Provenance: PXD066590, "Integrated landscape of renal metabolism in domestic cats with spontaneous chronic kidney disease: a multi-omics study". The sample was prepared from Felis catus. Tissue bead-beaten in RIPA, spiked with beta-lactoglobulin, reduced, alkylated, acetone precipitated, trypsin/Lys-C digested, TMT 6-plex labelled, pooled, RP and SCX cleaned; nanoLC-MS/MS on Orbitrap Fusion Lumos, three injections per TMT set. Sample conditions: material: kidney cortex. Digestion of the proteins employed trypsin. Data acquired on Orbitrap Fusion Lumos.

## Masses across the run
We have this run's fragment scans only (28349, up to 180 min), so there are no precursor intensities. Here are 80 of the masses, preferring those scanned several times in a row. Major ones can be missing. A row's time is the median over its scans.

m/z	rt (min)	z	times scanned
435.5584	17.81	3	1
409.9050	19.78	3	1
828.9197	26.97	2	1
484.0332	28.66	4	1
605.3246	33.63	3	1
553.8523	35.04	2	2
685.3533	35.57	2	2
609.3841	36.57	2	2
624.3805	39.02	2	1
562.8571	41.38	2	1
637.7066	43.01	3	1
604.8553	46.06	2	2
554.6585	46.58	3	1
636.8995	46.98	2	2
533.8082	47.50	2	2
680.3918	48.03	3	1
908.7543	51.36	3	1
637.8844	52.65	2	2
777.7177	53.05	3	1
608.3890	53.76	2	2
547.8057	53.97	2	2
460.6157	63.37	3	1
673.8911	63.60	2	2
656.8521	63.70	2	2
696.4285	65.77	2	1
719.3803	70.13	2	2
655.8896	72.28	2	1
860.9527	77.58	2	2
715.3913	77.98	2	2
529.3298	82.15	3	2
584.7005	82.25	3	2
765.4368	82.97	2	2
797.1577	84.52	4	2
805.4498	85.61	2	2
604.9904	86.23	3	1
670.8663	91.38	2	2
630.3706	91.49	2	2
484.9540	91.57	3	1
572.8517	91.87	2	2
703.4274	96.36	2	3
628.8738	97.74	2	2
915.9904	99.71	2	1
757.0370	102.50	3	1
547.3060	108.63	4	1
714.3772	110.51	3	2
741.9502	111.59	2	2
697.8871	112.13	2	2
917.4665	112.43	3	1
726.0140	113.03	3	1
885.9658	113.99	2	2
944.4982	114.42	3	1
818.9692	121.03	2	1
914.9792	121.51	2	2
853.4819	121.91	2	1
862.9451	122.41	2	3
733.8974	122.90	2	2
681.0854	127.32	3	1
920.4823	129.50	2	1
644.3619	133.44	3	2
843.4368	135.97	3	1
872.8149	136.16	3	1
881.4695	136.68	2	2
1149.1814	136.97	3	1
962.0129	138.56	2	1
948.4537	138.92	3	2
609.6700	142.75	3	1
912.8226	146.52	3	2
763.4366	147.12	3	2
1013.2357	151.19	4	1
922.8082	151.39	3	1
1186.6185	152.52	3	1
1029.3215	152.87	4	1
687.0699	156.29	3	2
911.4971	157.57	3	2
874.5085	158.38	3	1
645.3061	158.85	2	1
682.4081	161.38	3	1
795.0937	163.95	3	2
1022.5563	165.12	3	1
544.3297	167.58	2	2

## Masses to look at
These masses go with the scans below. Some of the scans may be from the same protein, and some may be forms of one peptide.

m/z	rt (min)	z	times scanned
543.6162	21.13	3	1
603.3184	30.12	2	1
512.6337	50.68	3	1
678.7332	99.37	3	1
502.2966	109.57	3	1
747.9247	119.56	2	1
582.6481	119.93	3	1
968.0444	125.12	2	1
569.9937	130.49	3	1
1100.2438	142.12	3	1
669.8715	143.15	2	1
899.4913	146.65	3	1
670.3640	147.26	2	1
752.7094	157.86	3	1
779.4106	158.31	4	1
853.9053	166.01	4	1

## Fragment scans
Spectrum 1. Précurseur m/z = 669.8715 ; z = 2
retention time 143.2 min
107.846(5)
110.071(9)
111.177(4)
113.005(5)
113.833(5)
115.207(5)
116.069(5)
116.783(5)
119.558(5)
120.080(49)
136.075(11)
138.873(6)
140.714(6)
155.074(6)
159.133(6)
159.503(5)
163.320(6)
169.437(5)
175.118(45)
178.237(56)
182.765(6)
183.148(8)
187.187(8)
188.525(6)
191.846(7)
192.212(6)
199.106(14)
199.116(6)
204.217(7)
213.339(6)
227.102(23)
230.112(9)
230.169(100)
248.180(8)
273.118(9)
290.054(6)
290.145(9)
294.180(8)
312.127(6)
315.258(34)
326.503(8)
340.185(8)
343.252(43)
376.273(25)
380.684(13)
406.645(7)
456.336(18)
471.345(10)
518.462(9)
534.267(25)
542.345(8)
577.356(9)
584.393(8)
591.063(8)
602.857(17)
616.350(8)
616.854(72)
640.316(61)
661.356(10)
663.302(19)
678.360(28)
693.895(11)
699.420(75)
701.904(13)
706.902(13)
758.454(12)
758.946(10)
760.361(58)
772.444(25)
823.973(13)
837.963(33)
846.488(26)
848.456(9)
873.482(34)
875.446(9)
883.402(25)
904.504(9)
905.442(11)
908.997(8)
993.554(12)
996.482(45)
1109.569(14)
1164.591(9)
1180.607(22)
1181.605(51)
Assignment: (tmt)-LLQDFFNGR
Match confidence: 0.99
Source protein: Heat shock protein family A (Hsp70) member 1B (LOC105260573, A0ABI7Y0D6)
Marked peaks: 175.118 [y_1], 640.316 [y_5], 883.402 [y_7], 996.482 [y_8], 343.252 [b_1], 456.336 [b_2], 584.393 [b_3], 699.420 [b_4], 846.488 [b_5], 993.554 [b_6], 315.258 [a_1], 661.356 [p-NH3++], 120.080 [Imm-F], 230.169 [intact tag]

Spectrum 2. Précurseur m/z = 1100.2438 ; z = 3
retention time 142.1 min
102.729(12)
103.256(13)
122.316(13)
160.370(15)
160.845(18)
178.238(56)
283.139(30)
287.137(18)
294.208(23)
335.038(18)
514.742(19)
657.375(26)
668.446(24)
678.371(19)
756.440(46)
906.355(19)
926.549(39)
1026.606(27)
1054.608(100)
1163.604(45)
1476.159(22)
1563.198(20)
Assignment: (tmt)-AEVQVGLQPGQAEQLAASEPNWMTTGK(tmt)
Match confidence: 0.60
Source protein: Sugar phosphate phosphatase (ARMT1, A0ABI7Y3S6), if the peptide is right
Marked peaks: 1163.604 [y_8], 657.375 [b_4], 756.440 [b_5], 926.549 [b_7], 1054.608 [b_8], 1026.606 [a_8], 283.139 [int. QPG]

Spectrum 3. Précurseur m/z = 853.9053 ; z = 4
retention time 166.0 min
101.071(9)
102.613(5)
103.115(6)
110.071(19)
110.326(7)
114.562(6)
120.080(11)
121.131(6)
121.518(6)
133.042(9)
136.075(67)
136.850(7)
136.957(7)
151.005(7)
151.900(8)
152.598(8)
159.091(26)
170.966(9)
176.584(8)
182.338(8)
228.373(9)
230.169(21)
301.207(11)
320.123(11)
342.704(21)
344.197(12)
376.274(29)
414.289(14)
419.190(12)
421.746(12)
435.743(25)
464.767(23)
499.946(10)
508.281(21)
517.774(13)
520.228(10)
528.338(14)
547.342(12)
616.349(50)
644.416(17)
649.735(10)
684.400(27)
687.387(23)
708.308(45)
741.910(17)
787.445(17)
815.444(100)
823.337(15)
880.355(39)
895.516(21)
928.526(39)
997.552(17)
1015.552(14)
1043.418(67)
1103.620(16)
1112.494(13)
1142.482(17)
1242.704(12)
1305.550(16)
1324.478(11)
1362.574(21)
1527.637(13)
Assignment: (tmt)-ALSDAQISYSVVEQAC(cam)VGYVYGDSTC(cam)GQR
Match confidence: 0.99
Source protein: Sterol carrier protein 2 (SCP2, A0ABI7ZBT2)
Marked peaks: 520.228 [y_4], 708.308 [y_6], 823.337 [y_7], 880.355 [y_8], 1043.418 [y_9], 1142.482 [y_10], 1305.550 [y_11], 1362.574 [y_12], 301.207 [b_1], 414.289 [b_2], 616.349 [b_4], 687.387 [b_5], 815.444 [b_6], 928.526 [b_7], 1015.552 [b_8], 997.552 [b_8-H2O], 787.445 [a_6], 101.071 [Imm-Q], 133.042 [Imm-C(cam)], 136.075 [Imm-Y], 230.169 [intact tag]

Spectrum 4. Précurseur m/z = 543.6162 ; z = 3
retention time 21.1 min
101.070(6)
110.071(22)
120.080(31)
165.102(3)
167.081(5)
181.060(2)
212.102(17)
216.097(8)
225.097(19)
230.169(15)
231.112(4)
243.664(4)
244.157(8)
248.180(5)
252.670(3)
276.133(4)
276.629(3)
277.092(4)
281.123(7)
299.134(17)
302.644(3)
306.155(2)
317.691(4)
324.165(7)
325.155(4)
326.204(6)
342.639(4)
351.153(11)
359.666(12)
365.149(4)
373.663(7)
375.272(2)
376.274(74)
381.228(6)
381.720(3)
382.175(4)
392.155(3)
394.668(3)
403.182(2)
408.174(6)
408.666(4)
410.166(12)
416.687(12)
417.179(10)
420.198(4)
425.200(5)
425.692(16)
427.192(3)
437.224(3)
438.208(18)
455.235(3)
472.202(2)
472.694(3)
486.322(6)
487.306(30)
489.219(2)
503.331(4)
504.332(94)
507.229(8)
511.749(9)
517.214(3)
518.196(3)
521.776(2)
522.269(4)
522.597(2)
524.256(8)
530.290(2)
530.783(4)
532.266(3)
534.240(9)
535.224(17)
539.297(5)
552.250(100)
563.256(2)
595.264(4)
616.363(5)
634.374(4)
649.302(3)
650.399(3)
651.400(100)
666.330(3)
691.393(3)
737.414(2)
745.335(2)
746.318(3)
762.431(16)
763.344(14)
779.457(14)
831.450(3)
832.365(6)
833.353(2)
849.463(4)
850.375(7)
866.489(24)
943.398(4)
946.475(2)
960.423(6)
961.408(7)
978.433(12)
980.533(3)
Assignment: HSVNNPNSQFQK(tmt)
Match confidence: 0.99
Source protein: Sterol carrier protein 2 (SCP2, A0ABI7ZBT2)
Marked peaks: 376.274 [y_1], 504.332 [y_2], 252.670 [y_2++], 651.400 [y_3], 326.204 [y_3++], 779.457 [y_4], 866.489 [y_5], 980.533 [y_6], 539.297 [y_7++], 225.097 [b_2], 324.165 [b_3], 438.208 [b_4], 552.250 [b_5], 276.629 [b_5++], 649.302 [b_6], 325.155 [b_6++], 763.344 [b_7], 382.175 [b_7++], 850.375 [b_8], 425.692 [b_8++], 978.433 [b_9], 563.256 [b_10++], 486.322 [y_2-H2O], 487.306 [y_2-NH3], 244.157 [y_2-NH3++], 634.374 [y_3-NH3], 317.691 [y_3-NH3++], 762.431 [y_4-NH3], 381.720 [y_4-NH3++], 849.463 [y_5-NH3], 530.290 [y_7-H2O++], 530.783 [y_7-NH3++], 306.155 [b_3-H2O], 420.198 [b_4-H2O], 534.240 [b_5-H2O], 535.224 [b_5-NH3], 745.335 [b_7-H2O], 746.318 [b_7-NH3], 373.663 [b_7-NH3++], 832.365 [b_8-H2O], 833.353 [b_8-NH3], 416.687 [b_8-H2O++], 417.179 [b_8-NH3++], 960.423 [b_9-H2O], 961.408 [b_9-NH3], 524.256 [a_5], 212.102 [int. NP], 216.097 [int. SQ], 276.133 [int. QF], 281.123 [int. PNS-H2O], 299.134 [int. PNS], 427.192 [int. PNSQ], 101.070 [Imm-Q], 110.071 [Imm-H], 120.080 [Imm-F], 230.169 [intact tag]

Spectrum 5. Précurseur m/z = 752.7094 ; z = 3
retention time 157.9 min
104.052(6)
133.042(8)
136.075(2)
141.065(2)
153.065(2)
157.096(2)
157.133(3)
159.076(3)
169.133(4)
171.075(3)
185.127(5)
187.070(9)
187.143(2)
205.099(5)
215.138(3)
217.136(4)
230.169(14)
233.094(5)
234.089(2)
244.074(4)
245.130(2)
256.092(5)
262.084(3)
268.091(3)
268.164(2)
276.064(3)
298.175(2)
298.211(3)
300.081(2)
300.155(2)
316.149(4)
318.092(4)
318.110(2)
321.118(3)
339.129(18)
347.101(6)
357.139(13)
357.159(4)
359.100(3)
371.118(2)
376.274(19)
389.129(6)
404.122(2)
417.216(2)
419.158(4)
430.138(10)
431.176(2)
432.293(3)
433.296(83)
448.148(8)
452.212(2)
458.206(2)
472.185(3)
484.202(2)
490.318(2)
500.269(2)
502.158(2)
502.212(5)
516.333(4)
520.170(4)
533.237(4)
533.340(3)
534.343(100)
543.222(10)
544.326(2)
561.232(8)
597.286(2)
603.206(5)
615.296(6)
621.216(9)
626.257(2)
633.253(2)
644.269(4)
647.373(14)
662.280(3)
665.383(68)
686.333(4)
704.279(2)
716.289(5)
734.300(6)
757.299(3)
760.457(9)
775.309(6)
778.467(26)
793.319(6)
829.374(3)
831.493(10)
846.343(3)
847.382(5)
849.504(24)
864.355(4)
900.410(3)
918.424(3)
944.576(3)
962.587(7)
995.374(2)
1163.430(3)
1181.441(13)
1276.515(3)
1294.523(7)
Assignment: ADC(cam)TITMADSDLLALMTGK(tmt)
Match confidence: 0.99
Source protein: Sterol carrier protein 2 (SCP2, A0ABI7ZBT2)
Marked peaks: 376.274 [y_1], 433.296 [y_2], 534.343 [y_3], 665.383 [y_4], 778.467 [y_5], 849.504 [y_6], 962.587 [y_7], 187.070 [b_2], 347.101 [b_3], 448.148 [b_4], 561.232 [b_5], 662.280 [b_6], 793.319 [b_7], 864.355 [b_8], 1181.441 [b_11], 1294.523 [b_12], 516.333 [y_3-H2O], 647.373 [y_4-H2O], 760.457 [y_5-H2O], 831.493 [y_6-H2O], 944.576 [y_7-H2O], 430.138 [b_4-H2O], 543.222 [b_5-H2O], 644.269 [b_6-H2O], 775.309 [b_7-H2O], 846.343 [b_8-H2O], 1163.430 [b_11-H2O], 1276.515 [b_12-H2O], 159.076 [a_2], 533.237 [a_5], 157.133 [int. LA-CO], 185.127 [int. LA], 187.143 [int. TI-CO], 205.099 [int. TM-CO], 215.138 [int. TI], 217.136 [int. LM-CO], 233.094 [int. TM], 234.089 [int. C(cam)T-CO], 244.074 [int. C(cam)T-H2O], 245.130 [int. LM], 262.084 [int. C(cam)T], 276.064 [int. DC(cam)], 298.211 [int. LLA], 300.081 [int. DSD-H2O], 316.149 [int. SDL], 318.092 [int. DSD], 318.110 [int. MAD], 389.129 [int. ADSD], 417.216 [int. ITMA], 419.158 [int. TMAD], 431.176 [int. DSDL], 104.052 [Imm-M], 133.042 [Imm-C(cam)], 230.169 [intact tag]

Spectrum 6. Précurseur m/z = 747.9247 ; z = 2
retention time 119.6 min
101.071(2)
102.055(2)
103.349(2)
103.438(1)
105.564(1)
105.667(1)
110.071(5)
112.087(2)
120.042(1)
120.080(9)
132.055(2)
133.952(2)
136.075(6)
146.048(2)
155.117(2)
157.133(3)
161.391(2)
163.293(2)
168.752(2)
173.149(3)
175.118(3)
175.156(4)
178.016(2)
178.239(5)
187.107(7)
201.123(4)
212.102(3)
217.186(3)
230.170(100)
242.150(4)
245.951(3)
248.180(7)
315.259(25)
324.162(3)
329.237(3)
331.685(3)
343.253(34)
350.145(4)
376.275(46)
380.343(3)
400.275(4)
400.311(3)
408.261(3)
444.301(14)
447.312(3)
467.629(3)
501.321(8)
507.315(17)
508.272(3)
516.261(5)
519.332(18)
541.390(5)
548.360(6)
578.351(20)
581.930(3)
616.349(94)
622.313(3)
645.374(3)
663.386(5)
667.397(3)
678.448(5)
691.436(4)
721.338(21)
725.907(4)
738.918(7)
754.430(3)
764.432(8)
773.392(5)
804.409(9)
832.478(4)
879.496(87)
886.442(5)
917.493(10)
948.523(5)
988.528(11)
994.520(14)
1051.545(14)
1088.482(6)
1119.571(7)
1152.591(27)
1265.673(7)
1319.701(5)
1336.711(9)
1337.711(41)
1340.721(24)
Assignment: (tmt)-ITGN(deam)MGLAMK(tmt)
Match confidence: 0.99
Source protein: Sterol carrier protein 2 (SCP2, A0ABI7ZBT2)
Marked peaks: 376.275 [y_1], 507.315 [y_2], 578.351 [y_3], 691.436 [y_4], 879.496 [y_6], 994.520 [y_7], 1051.545 [y_8], 1152.591 [y_9], 343.253 [b_1], 444.301 [b_2], 501.321 [b_3], 616.349 [b_4], 804.409 [b_6], 917.493 [b_7], 988.528 [b_8], 1119.571 [b_9], 315.259 [a_1], 738.918 [p-H2O++], 242.150 [int. GLA], 230.170 [intact tag]

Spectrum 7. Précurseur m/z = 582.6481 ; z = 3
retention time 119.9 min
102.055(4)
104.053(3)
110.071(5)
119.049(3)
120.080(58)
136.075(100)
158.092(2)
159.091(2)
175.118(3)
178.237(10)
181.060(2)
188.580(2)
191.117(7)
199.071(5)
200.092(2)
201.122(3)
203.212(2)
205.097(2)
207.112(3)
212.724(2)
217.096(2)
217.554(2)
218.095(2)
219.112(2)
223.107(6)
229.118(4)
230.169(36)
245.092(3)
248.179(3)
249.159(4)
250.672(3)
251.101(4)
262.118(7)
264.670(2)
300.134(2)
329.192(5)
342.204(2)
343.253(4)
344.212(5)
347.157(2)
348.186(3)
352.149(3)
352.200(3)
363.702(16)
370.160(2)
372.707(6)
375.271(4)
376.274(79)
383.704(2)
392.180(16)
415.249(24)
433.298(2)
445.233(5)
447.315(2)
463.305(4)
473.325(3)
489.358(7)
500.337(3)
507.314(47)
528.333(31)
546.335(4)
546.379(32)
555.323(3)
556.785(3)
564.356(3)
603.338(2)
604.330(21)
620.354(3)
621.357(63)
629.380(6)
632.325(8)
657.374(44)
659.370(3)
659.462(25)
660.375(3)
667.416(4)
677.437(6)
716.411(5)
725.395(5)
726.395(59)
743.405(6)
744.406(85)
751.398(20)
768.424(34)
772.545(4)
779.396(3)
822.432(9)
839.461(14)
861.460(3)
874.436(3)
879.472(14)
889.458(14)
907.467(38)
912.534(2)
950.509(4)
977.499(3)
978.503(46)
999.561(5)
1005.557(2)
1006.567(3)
Assignment: (tmt)-NALESYAFNMK(tmt)
Match confidence: 0.99
Source protein: Heat shock protein family A (Hsp70) member 1B (LOC105260573, A0ABI7Y0D6)
Marked peaks: 376.274 [y_1], 507.314 [y_2], 621.357 [y_3], 768.424 [y_4], 839.461 [y_5], 344.212 [b_1], 415.249 [b_2], 528.333 [b_3], 657.374 [b_4], 744.406 [b_5], 907.467 [b_6], 978.503 [b_7], 604.330 [y_3-NH3], 751.398 [y_4-NH3], 822.432 [y_5-NH3], 726.395 [b_5-H2O], 889.458 [b_6-H2O], 500.337 [a_3], 629.380 [a_4], 716.411 [a_5], 879.472 [a_6], 950.509 [a_7], 191.117 [int. AF-CO], 219.112 [int. AF], 223.107 [int. SY-CO], 251.101 [int. SY], 262.118 [int. FN], 102.055 [Imm-E], 104.053 [Imm-M], 120.080 [Imm-F], 136.075 [Imm-Y], 230.169 [intact tag]

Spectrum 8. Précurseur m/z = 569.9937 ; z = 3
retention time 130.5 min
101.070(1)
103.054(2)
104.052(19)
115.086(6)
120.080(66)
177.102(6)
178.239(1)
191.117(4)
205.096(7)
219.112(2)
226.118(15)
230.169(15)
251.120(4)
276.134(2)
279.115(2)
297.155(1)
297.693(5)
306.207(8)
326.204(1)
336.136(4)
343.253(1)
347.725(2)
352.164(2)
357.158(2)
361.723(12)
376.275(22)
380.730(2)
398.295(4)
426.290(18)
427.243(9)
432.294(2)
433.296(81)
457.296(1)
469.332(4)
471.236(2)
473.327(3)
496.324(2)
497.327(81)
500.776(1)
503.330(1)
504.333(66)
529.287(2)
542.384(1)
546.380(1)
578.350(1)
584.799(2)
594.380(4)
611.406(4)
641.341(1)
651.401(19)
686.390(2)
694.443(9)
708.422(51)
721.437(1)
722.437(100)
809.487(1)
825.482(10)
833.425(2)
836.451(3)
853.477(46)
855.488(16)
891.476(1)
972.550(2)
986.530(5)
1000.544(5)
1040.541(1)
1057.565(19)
Assignment: (tmt)-PVAPQMFGFAGK(tmt)
Match confidence: 0.99
Source protein: Sterol carrier protein 2 (SCP2, A0ABI7ZBT2)
Marked peaks: 376.275 [y_1], 433.296 [y_2], 504.333 [y_3], 651.401 [y_4], 326.204 [y_4++], 708.422 [y_5], 855.488 [y_6], 986.530 [y_7], 426.290 [b_2], 497.327 [b_3], 594.380 [b_4], 722.437 [b_5], 853.477 [b_6], 1000.544 [b_7], 1057.565 [b_8], 836.451 [b_6-NH3], 1040.541 [b_8-NH3], 398.295 [a_2], 469.332 [a_3], 694.443 [a_5], 825.482 [a_6], 972.550 [a_7], 177.102 [int. FG-CO], 191.117 [int. FA-CO], 205.096 [int. FG], 219.112 [int. FA], 226.118 [int. PQ], 251.120 [int. MF-CO], 276.134 [int. GFA], 279.115 [int. MF], 297.155 [int. APQ], 336.136 [int. MFG], 352.164 [int. FGF], 357.158 [int. PQM], 101.070 [Imm-Q], 104.052 [Imm-M], 120.080 [Imm-F], 230.169 [intact tag]

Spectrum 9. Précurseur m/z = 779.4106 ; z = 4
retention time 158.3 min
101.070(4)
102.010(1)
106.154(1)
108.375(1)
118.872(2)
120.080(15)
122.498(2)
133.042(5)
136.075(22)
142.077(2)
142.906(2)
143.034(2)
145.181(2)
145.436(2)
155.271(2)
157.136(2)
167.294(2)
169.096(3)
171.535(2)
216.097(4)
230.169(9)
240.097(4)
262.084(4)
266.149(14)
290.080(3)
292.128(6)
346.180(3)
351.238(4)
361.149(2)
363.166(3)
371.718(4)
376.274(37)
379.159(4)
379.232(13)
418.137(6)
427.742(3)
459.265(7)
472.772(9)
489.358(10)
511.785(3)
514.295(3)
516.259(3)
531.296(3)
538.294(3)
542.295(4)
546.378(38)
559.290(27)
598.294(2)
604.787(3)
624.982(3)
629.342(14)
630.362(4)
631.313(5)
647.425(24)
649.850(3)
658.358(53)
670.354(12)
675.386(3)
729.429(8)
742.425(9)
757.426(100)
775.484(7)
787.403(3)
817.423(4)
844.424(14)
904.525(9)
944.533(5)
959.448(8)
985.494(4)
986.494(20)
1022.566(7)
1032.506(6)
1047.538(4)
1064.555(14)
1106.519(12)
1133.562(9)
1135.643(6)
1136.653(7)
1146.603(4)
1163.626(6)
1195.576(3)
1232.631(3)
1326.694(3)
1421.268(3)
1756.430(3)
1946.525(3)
Assignment: (tmt)-AEEVVPPALYQFSQYVC(cam)EQTGLK(tmt)
Match confidence: 0.99
Source protein: MICOS complex subunit MIC13 (A0ABI7ZTI4)
Marked peaks: 376.274 [y_1], 489.358 [y_2], 546.378 [y_3], 647.425 [y_4], 775.484 [y_5], 904.525 [y_6], 1064.555 [y_7], 1163.626 [y_8], 1326.694 [y_9], 559.290 [b_3], 658.358 [b_4], 757.426 [b_5], 1022.566 [b_8], 1135.643 [b_9], 1047.538 [y_7-NH3], 1146.603 [y_8-NH3], 531.296 [a_3], 630.362 [a_4], 729.429 [a_5], 169.096 [int. PA], 216.097 [int. SQ], 262.084 [int. C(cam)E-CO], 266.149 [int. PPA], 290.080 [int. C(cam)E], 292.128 [int. YQ], 361.149 [int. SQY-H2O], 363.166 [int. QFS], 379.159 [int. SQY], 379.232 [int. PPAL], 418.137 [int. C(cam)EQ], 542.295 [int. PPALY], 670.354 [int. PPALYQ], 101.070 [Imm-Q], 120.080 [Imm-F], 133.042 [Imm-C(cam)], 136.075 [Imm-Y], 230.169 [intact tag], 1136.653 [b_9 M+1]

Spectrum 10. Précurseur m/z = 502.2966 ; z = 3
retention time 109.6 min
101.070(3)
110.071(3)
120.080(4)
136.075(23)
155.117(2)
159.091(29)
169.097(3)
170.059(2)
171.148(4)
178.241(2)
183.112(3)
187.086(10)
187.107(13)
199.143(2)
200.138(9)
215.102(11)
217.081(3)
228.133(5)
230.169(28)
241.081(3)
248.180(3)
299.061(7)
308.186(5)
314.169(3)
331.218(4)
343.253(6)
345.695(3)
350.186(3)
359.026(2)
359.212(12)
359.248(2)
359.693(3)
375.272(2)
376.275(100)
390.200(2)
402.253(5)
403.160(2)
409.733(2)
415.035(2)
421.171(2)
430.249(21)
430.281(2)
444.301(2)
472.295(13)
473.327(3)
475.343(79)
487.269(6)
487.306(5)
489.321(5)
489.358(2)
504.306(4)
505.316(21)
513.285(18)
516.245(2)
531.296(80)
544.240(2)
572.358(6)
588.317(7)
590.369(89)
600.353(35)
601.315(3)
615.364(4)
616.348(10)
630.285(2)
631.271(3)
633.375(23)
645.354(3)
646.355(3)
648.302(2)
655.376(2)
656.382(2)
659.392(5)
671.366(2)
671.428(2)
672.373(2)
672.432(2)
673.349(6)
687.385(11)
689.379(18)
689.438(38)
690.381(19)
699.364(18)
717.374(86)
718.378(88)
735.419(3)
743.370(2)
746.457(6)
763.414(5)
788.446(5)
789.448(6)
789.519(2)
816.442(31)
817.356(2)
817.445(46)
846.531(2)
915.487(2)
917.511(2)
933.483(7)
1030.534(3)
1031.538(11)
Assignment: (tmt)-EATWVVDVK(tmt)
Match confidence: 0.99
Source protein: Sterol carrier protein 2 (SCP2, A0ABI7ZBT2)
Marked peaks: 376.275 [y_1], 475.343 [y_2], 590.369 [y_3], 689.438 [y_4], 359.212 [b_1], 430.249 [b_2], 531.296 [b_3], 717.374 [b_4], 816.442 [b_5], 1030.534 [b_7], 359.248 [y_1-NH3], 572.358 [y_3-H2O], 671.428 [y_4-H2O], 513.285 [b_3-H2O], 699.364 [b_4-H2O], 331.218 [a_1], 402.253 [a_2], 689.379 [a_4], 788.446 [a_5], 171.148 [int. VV-CO], 187.107 [int. VD-CO], 199.143 [int. VV], 215.102 [int. VD], 314.169 [int. VVD], 159.091 [Imm-W], 230.169 [intact tag]

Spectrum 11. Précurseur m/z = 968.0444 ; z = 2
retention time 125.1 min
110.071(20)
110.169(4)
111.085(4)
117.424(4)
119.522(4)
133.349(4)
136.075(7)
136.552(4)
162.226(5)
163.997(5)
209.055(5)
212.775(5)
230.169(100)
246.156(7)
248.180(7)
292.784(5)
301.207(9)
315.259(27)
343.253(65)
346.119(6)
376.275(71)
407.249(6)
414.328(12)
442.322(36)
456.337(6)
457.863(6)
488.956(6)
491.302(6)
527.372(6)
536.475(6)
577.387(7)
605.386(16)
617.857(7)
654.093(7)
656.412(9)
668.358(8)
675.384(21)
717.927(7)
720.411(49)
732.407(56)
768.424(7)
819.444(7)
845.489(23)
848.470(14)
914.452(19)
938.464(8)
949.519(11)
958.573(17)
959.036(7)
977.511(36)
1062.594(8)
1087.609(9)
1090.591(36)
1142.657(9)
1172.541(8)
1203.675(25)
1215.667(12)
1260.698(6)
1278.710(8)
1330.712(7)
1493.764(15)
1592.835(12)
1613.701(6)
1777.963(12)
Assignment: (tmt)-LVYDQELLGPSDK(tmt)
Match confidence: 0.99
Source protein: MICOS complex subunit MIC13 (A0ABI7ZTI4)
Marked peaks: 376.275 [y_1], 491.302 [y_2], 675.384 [y_4], 732.407 [y_5], 845.489 [y_6], 958.573 [y_7], 1087.609 [y_8], 1215.667 [y_9], 1330.712 [y_10], 1493.764 [y_11], 1592.835 [y_12], 343.253 [b_1], 442.322 [b_2], 605.386 [b_3], 720.411 [b_4], 848.470 [b_5], 977.511 [b_6], 1090.591 [b_7], 1203.675 [b_8], 1260.698 [b_9], 315.259 [a_1], 414.328 [a_2], 577.387 [a_3], 949.519 [a_6], 1062.594 [a_7], 959.036 [p-H2O++], 136.075 [Imm-Y], 230.169 [intact tag]

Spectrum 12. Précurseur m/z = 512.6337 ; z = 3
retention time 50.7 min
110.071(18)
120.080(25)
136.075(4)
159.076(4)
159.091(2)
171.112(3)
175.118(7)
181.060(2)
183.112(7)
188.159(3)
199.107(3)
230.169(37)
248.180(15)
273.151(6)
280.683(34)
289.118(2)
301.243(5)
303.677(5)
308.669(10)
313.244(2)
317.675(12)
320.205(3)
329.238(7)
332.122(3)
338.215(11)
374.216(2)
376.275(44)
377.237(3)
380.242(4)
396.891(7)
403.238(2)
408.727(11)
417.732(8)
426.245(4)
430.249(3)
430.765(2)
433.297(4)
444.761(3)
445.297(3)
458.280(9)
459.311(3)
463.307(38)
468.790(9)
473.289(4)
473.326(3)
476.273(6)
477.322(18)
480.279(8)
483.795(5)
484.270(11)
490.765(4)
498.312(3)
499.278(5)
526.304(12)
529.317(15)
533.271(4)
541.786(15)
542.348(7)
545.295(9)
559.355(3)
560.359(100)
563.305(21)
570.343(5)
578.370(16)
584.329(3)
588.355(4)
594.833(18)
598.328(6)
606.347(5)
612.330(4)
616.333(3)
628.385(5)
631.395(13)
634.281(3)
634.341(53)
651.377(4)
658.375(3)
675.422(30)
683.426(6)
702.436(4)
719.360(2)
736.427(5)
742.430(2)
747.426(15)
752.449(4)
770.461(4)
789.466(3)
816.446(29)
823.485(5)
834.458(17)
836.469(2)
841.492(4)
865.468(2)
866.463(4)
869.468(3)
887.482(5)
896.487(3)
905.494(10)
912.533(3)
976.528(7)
Assignment: (tmt)-VM(ox)SALSAAPSK(tmt)
Match confidence: 0.99
Source protein: MICOS complex subunit MIC13 (A0ABI7ZTI4)
Marked peaks: 376.275 [y_1], 463.307 [y_2], 560.359 [y_3], 280.683 [y_3++], 631.395 [y_4], 702.436 [y_5], 789.466 [y_6], 329.238 [b_1], 476.273 [b_2], 563.305 [b_3], 634.341 [b_4], 747.426 [b_5], 834.458 [b_6], 905.494 [b_7], 976.528 [b_8], 445.297 [y_2-H2O], 542.348 [y_3-H2O], 545.295 [b_3-H2O], 570.343 [b_4-CH4SO], 616.333 [b_4-H2O], 683.426 [b_5-CH4SO], 770.461 [b_6-CH4SO], 816.446 [b_6-H2O], 841.492 [b_7-CH4SO], 887.482 [b_7-H2O], 912.533 [b_8-CH4SO], 301.243 [a_1], 606.347 [a_4], 159.076 [int. SA], 230.169 [intact tag]

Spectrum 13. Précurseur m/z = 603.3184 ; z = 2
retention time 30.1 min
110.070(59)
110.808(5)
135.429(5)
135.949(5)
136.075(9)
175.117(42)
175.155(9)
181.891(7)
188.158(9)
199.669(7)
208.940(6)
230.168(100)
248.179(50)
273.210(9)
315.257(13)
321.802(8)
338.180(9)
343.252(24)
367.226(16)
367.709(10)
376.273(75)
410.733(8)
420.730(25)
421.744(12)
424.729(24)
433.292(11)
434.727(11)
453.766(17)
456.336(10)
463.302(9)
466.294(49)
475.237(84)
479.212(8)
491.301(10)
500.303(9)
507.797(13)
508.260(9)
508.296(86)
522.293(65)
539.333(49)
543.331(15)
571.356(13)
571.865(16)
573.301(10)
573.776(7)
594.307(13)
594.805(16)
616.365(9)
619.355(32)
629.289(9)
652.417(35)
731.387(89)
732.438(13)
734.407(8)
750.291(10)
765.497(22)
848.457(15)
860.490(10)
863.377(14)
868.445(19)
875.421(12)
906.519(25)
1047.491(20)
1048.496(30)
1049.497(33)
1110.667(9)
Assignment: (tmt)-LLC(cam)DHYR
Match confidence: 0.99
Source protein: Aminoacyl tRNA synthase complex-interacting multifunctional protein 2 (AIMP2, A0ABI7WM67)
Marked peaks: 175.117 [y_1], 338.180 [y_2], 475.237 [y_3], 750.291 [y_5], 863.377 [y_6], 343.252 [b_1], 456.336 [b_2], 616.365 [b_3], 731.387 [b_4], 868.445 [b_5], 434.727 [b_5++], 315.257 [a_1], 594.307 [p-H2O++], 594.805 [p-NH3++], 110.070 [Imm-H], 136.075 [Imm-Y], 230.168 [intact tag]

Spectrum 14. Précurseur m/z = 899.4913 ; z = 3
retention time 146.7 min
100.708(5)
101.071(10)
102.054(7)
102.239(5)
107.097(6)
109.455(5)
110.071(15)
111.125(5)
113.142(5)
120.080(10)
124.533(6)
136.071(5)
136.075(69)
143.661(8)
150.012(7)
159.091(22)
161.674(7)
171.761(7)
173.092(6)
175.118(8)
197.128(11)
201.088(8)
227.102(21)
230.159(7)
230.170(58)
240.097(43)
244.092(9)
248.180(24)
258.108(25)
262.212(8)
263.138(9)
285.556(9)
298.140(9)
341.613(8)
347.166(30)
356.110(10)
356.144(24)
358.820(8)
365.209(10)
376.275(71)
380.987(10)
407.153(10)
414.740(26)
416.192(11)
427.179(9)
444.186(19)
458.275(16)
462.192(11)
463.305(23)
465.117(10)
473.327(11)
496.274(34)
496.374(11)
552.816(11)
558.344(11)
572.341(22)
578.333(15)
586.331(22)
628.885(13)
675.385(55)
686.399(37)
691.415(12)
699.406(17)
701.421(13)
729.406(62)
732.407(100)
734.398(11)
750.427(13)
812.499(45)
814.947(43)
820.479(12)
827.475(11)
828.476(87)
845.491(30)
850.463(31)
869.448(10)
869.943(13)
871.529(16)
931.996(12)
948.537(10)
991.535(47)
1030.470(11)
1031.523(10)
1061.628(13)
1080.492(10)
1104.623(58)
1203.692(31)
Against scan 11, the neutral mass is about 761.38 Da heavier. Shared peaks include that scan's y_1, y_4, y_5 and y_6. Moved by the same mass: scan 11's b_1 to 1104.623 (b_10 here), b_2 to 1203.692 (b_11 here).
Assignment: (tmt)-GSVAGGAVYLVYDQELLGPSDK(tmt)
Match confidence: 0.90
Source protein: MICOS complex subunit MIC13 (A0ABI7ZTI4)
Marked peaks: 376.275 [y_1], 578.333 [y_3], 675.385 [y_4], 732.407 [y_5], 845.491 [y_6], 729.406 [b_7], 828.476 [b_8], 991.535 [b_9], 1104.623 [b_10], 1203.692 [b_11], 827.475 [y_6-H2O], 414.740 [y_6-NH3++], 407.153 [int. YDQ], 101.071 [Imm-Q], 102.054 [Imm-E], 136.075 [Imm-Y], 230.170 [intact tag]

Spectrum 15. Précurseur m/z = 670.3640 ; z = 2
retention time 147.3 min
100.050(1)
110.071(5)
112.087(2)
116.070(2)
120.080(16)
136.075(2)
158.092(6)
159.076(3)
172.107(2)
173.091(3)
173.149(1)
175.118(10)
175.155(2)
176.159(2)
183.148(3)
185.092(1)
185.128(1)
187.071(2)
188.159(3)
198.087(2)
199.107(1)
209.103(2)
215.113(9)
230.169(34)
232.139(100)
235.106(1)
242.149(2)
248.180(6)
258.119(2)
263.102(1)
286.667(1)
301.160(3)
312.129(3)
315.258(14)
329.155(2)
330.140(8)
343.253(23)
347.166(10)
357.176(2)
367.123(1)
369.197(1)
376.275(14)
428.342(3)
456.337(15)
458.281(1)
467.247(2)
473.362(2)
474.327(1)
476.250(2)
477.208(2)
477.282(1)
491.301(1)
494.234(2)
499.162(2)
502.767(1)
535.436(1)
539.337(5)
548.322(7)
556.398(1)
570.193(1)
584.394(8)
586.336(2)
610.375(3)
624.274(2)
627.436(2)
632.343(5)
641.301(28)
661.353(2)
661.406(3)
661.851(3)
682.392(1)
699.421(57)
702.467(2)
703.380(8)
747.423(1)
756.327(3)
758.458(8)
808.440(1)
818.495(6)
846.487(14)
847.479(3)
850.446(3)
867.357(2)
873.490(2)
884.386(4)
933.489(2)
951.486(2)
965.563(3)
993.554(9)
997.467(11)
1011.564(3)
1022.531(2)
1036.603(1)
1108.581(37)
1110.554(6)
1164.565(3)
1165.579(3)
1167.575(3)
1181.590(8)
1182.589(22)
Compared with scan 1, the neutral mass is about 0.99 Da heavier. Shared peaks include scan 1's b_1, b_2, b_3, b_4, b_5, b_6 and y_1. Shifted by that mass: scan 1's y_5 to 641.301, y_7 to 884.386, y_8 to 997.467.
Assignment: (tmt)-LLQDFFN(deam)GR
Match confidence: 0.99
Source protein: Heat shock protein family A (Hsp70) member 1B (LOC105260573, A0ABI7Y0D6)
Marked peaks: 175.118 [y_1], 232.139 [y_2], 347.166 [y_3], 494.234 [y_4], 641.301 [y_5], 756.327 [y_6], 884.386 [y_7], 997.467 [y_8], 343.253 [b_1], 456.337 [b_2], 584.394 [b_3], 699.421 [b_4], 846.487 [b_5], 993.554 [b_6], 1108.581 [b_7], 158.092 [y_1-NH3], 215.113 [y_2-NH3], 329.155 [y_3-H2O], 330.140 [y_3-NH3], 477.208 [y_4-NH3], 624.274 [y_5-NH3], 867.357 [y_7-NH3], 682.392 [b_4-NH3], 315.258 [a_1], 428.342 [a_2], 556.398 [a_3], 818.495 [a_5], 965.563 [a_6], 661.353 [p-H2O++], 661.851 [p-NH3++], 235.106 [int. DF-CO], 242.149 [int. LQ], 263.102 [int. DF], 357.176 [int. LQD], 112.087 [Imm-R-NH3], 120.080 [Imm-F], 230.169 [intact tag]

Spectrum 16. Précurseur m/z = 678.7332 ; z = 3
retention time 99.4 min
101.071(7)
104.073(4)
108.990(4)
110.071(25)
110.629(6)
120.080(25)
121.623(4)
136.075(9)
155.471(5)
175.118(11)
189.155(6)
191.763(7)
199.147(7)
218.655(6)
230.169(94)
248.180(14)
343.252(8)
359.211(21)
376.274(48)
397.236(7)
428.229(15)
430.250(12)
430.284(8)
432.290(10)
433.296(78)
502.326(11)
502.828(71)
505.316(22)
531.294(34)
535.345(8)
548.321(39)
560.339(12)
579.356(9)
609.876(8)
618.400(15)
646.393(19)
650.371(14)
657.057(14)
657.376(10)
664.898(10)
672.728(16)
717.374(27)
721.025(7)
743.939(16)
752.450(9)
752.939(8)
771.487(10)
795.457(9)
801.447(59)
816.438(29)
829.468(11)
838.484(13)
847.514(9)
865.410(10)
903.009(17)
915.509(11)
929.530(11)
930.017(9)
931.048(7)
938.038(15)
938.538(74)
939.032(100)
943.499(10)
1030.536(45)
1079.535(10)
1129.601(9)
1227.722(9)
Relative to scan 10, the neutral mass is about 529.31 Da heavier. The peaks in common include that scan's b_1, b_2, b_3, b_4, b_5, b_7 and y_1.
Assignment: (tmt)-EATWVVDVK(tmt)N(deam)GK(tmt)
Match confidence: 0.99
Source protein: Sterol carrier protein 2 (SCP2, A0ABI7ZBT2)
Marked peaks: 376.274 [y_1], 433.296 [y_2], 548.321 [y_3], 502.828 [y_5++], 560.339 [y_6++], 609.876 [y_7++], 752.450 [y_9++], 838.484 [y_11++], 359.211 [b_1], 430.250 [b_2], 531.294 [b_3], 717.374 [b_4], 816.438 [b_5], 915.509 [b_6], 1030.536 [b_7], 1129.601 [b_8], 743.939 [b_9++], 801.447 [b_10++], 672.728 [p-H2O+++], 230.169 [intact tag]

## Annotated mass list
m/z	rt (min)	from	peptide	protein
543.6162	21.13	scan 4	HSVNNPNSQFQK(tmt)	SCP2
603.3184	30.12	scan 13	(tmt)-LLC(cam)DHYR	AIMP2
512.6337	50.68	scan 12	(tmt)-VM(ox)SALSAAPSK(tmt)	MICOS complex subunit MIC13 (A0ABI7ZTI4)
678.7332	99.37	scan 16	(tmt)-EATWVVDVK(tmt)N(deam)GK(tmt)	SCP2
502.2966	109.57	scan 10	(tmt)-EATWVVDVK(tmt)	SCP2
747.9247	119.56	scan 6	(tmt)-ITGN(deam)MGLAMK(tmt)	SCP2
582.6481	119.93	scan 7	(tmt)-NALESYAFNMK(tmt)	Heat shock protein family A (Hsp70) member 1B (A0ABI7Y0D6)
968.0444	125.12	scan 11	(tmt)-LVYDQELLGPSDK(tmt)	MICOS complex subunit MIC13 (A0ABI7ZTI4)
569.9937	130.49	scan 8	(tmt)-PVAPQMFGFAGK(tmt)	SCP2
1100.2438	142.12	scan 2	(tmt)-AEVQVGLQPGQAEQLAASEPNWMTTGK(tmt) (uncertain)	ARMT1, if the peptide is right
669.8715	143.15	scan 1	(tmt)-LLQDFFNGR	Heat shock protein family A (Hsp70) member 1B (A0ABI7Y0D6)
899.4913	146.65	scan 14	(tmt)-GSVAGGAVYLVYDQELLGPSDK(tmt)	MICOS complex subunit MIC13 (A0ABI7ZTI4)
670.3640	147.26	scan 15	(tmt)-LLQDFFN(deam)GR	Heat shock protein family A (Hsp70) member 1B (A0ABI7Y0D6)
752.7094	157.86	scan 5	ADC(cam)TITMADSDLLALMTGK(tmt)	SCP2
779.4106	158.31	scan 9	(tmt)-AEEVVPPALYQFSQYVC(cam)EQTGLK(tmt)	MICOS complex subunit MIC13 (A0ABI7ZTI4)
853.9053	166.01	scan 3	(tmt)-ALSDAQISYSVVEQAC(cam)VGYVYGDSTC(cam)GQR	SCP2

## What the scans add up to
- Scans 1, 7 and 15: 2 peptides of Heat shock protein family A (Hsp70) member 1B (LOC105260573, A0ABI7Y0D6). These scans cover residues 349-357 and 540-550 of its 641 residues.
- Scans 3, 4, 5, 6, 8, 10 and 16: 7 peptides of Sterol carrier protein 2 (SCP2, A0ABI7ZBT2). These scans cover residues 60-88, 175-186, 209-220, 486-497, 508-526 and 540-549 of its 562 residues.
- Scans 9, 11, 12 and 14: 4 peptides of MICOS complex subunit MIC13 (A0ABI7ZTI4). These scans cover residues 207-228, 236-258 and 283-293 of its 310 residues.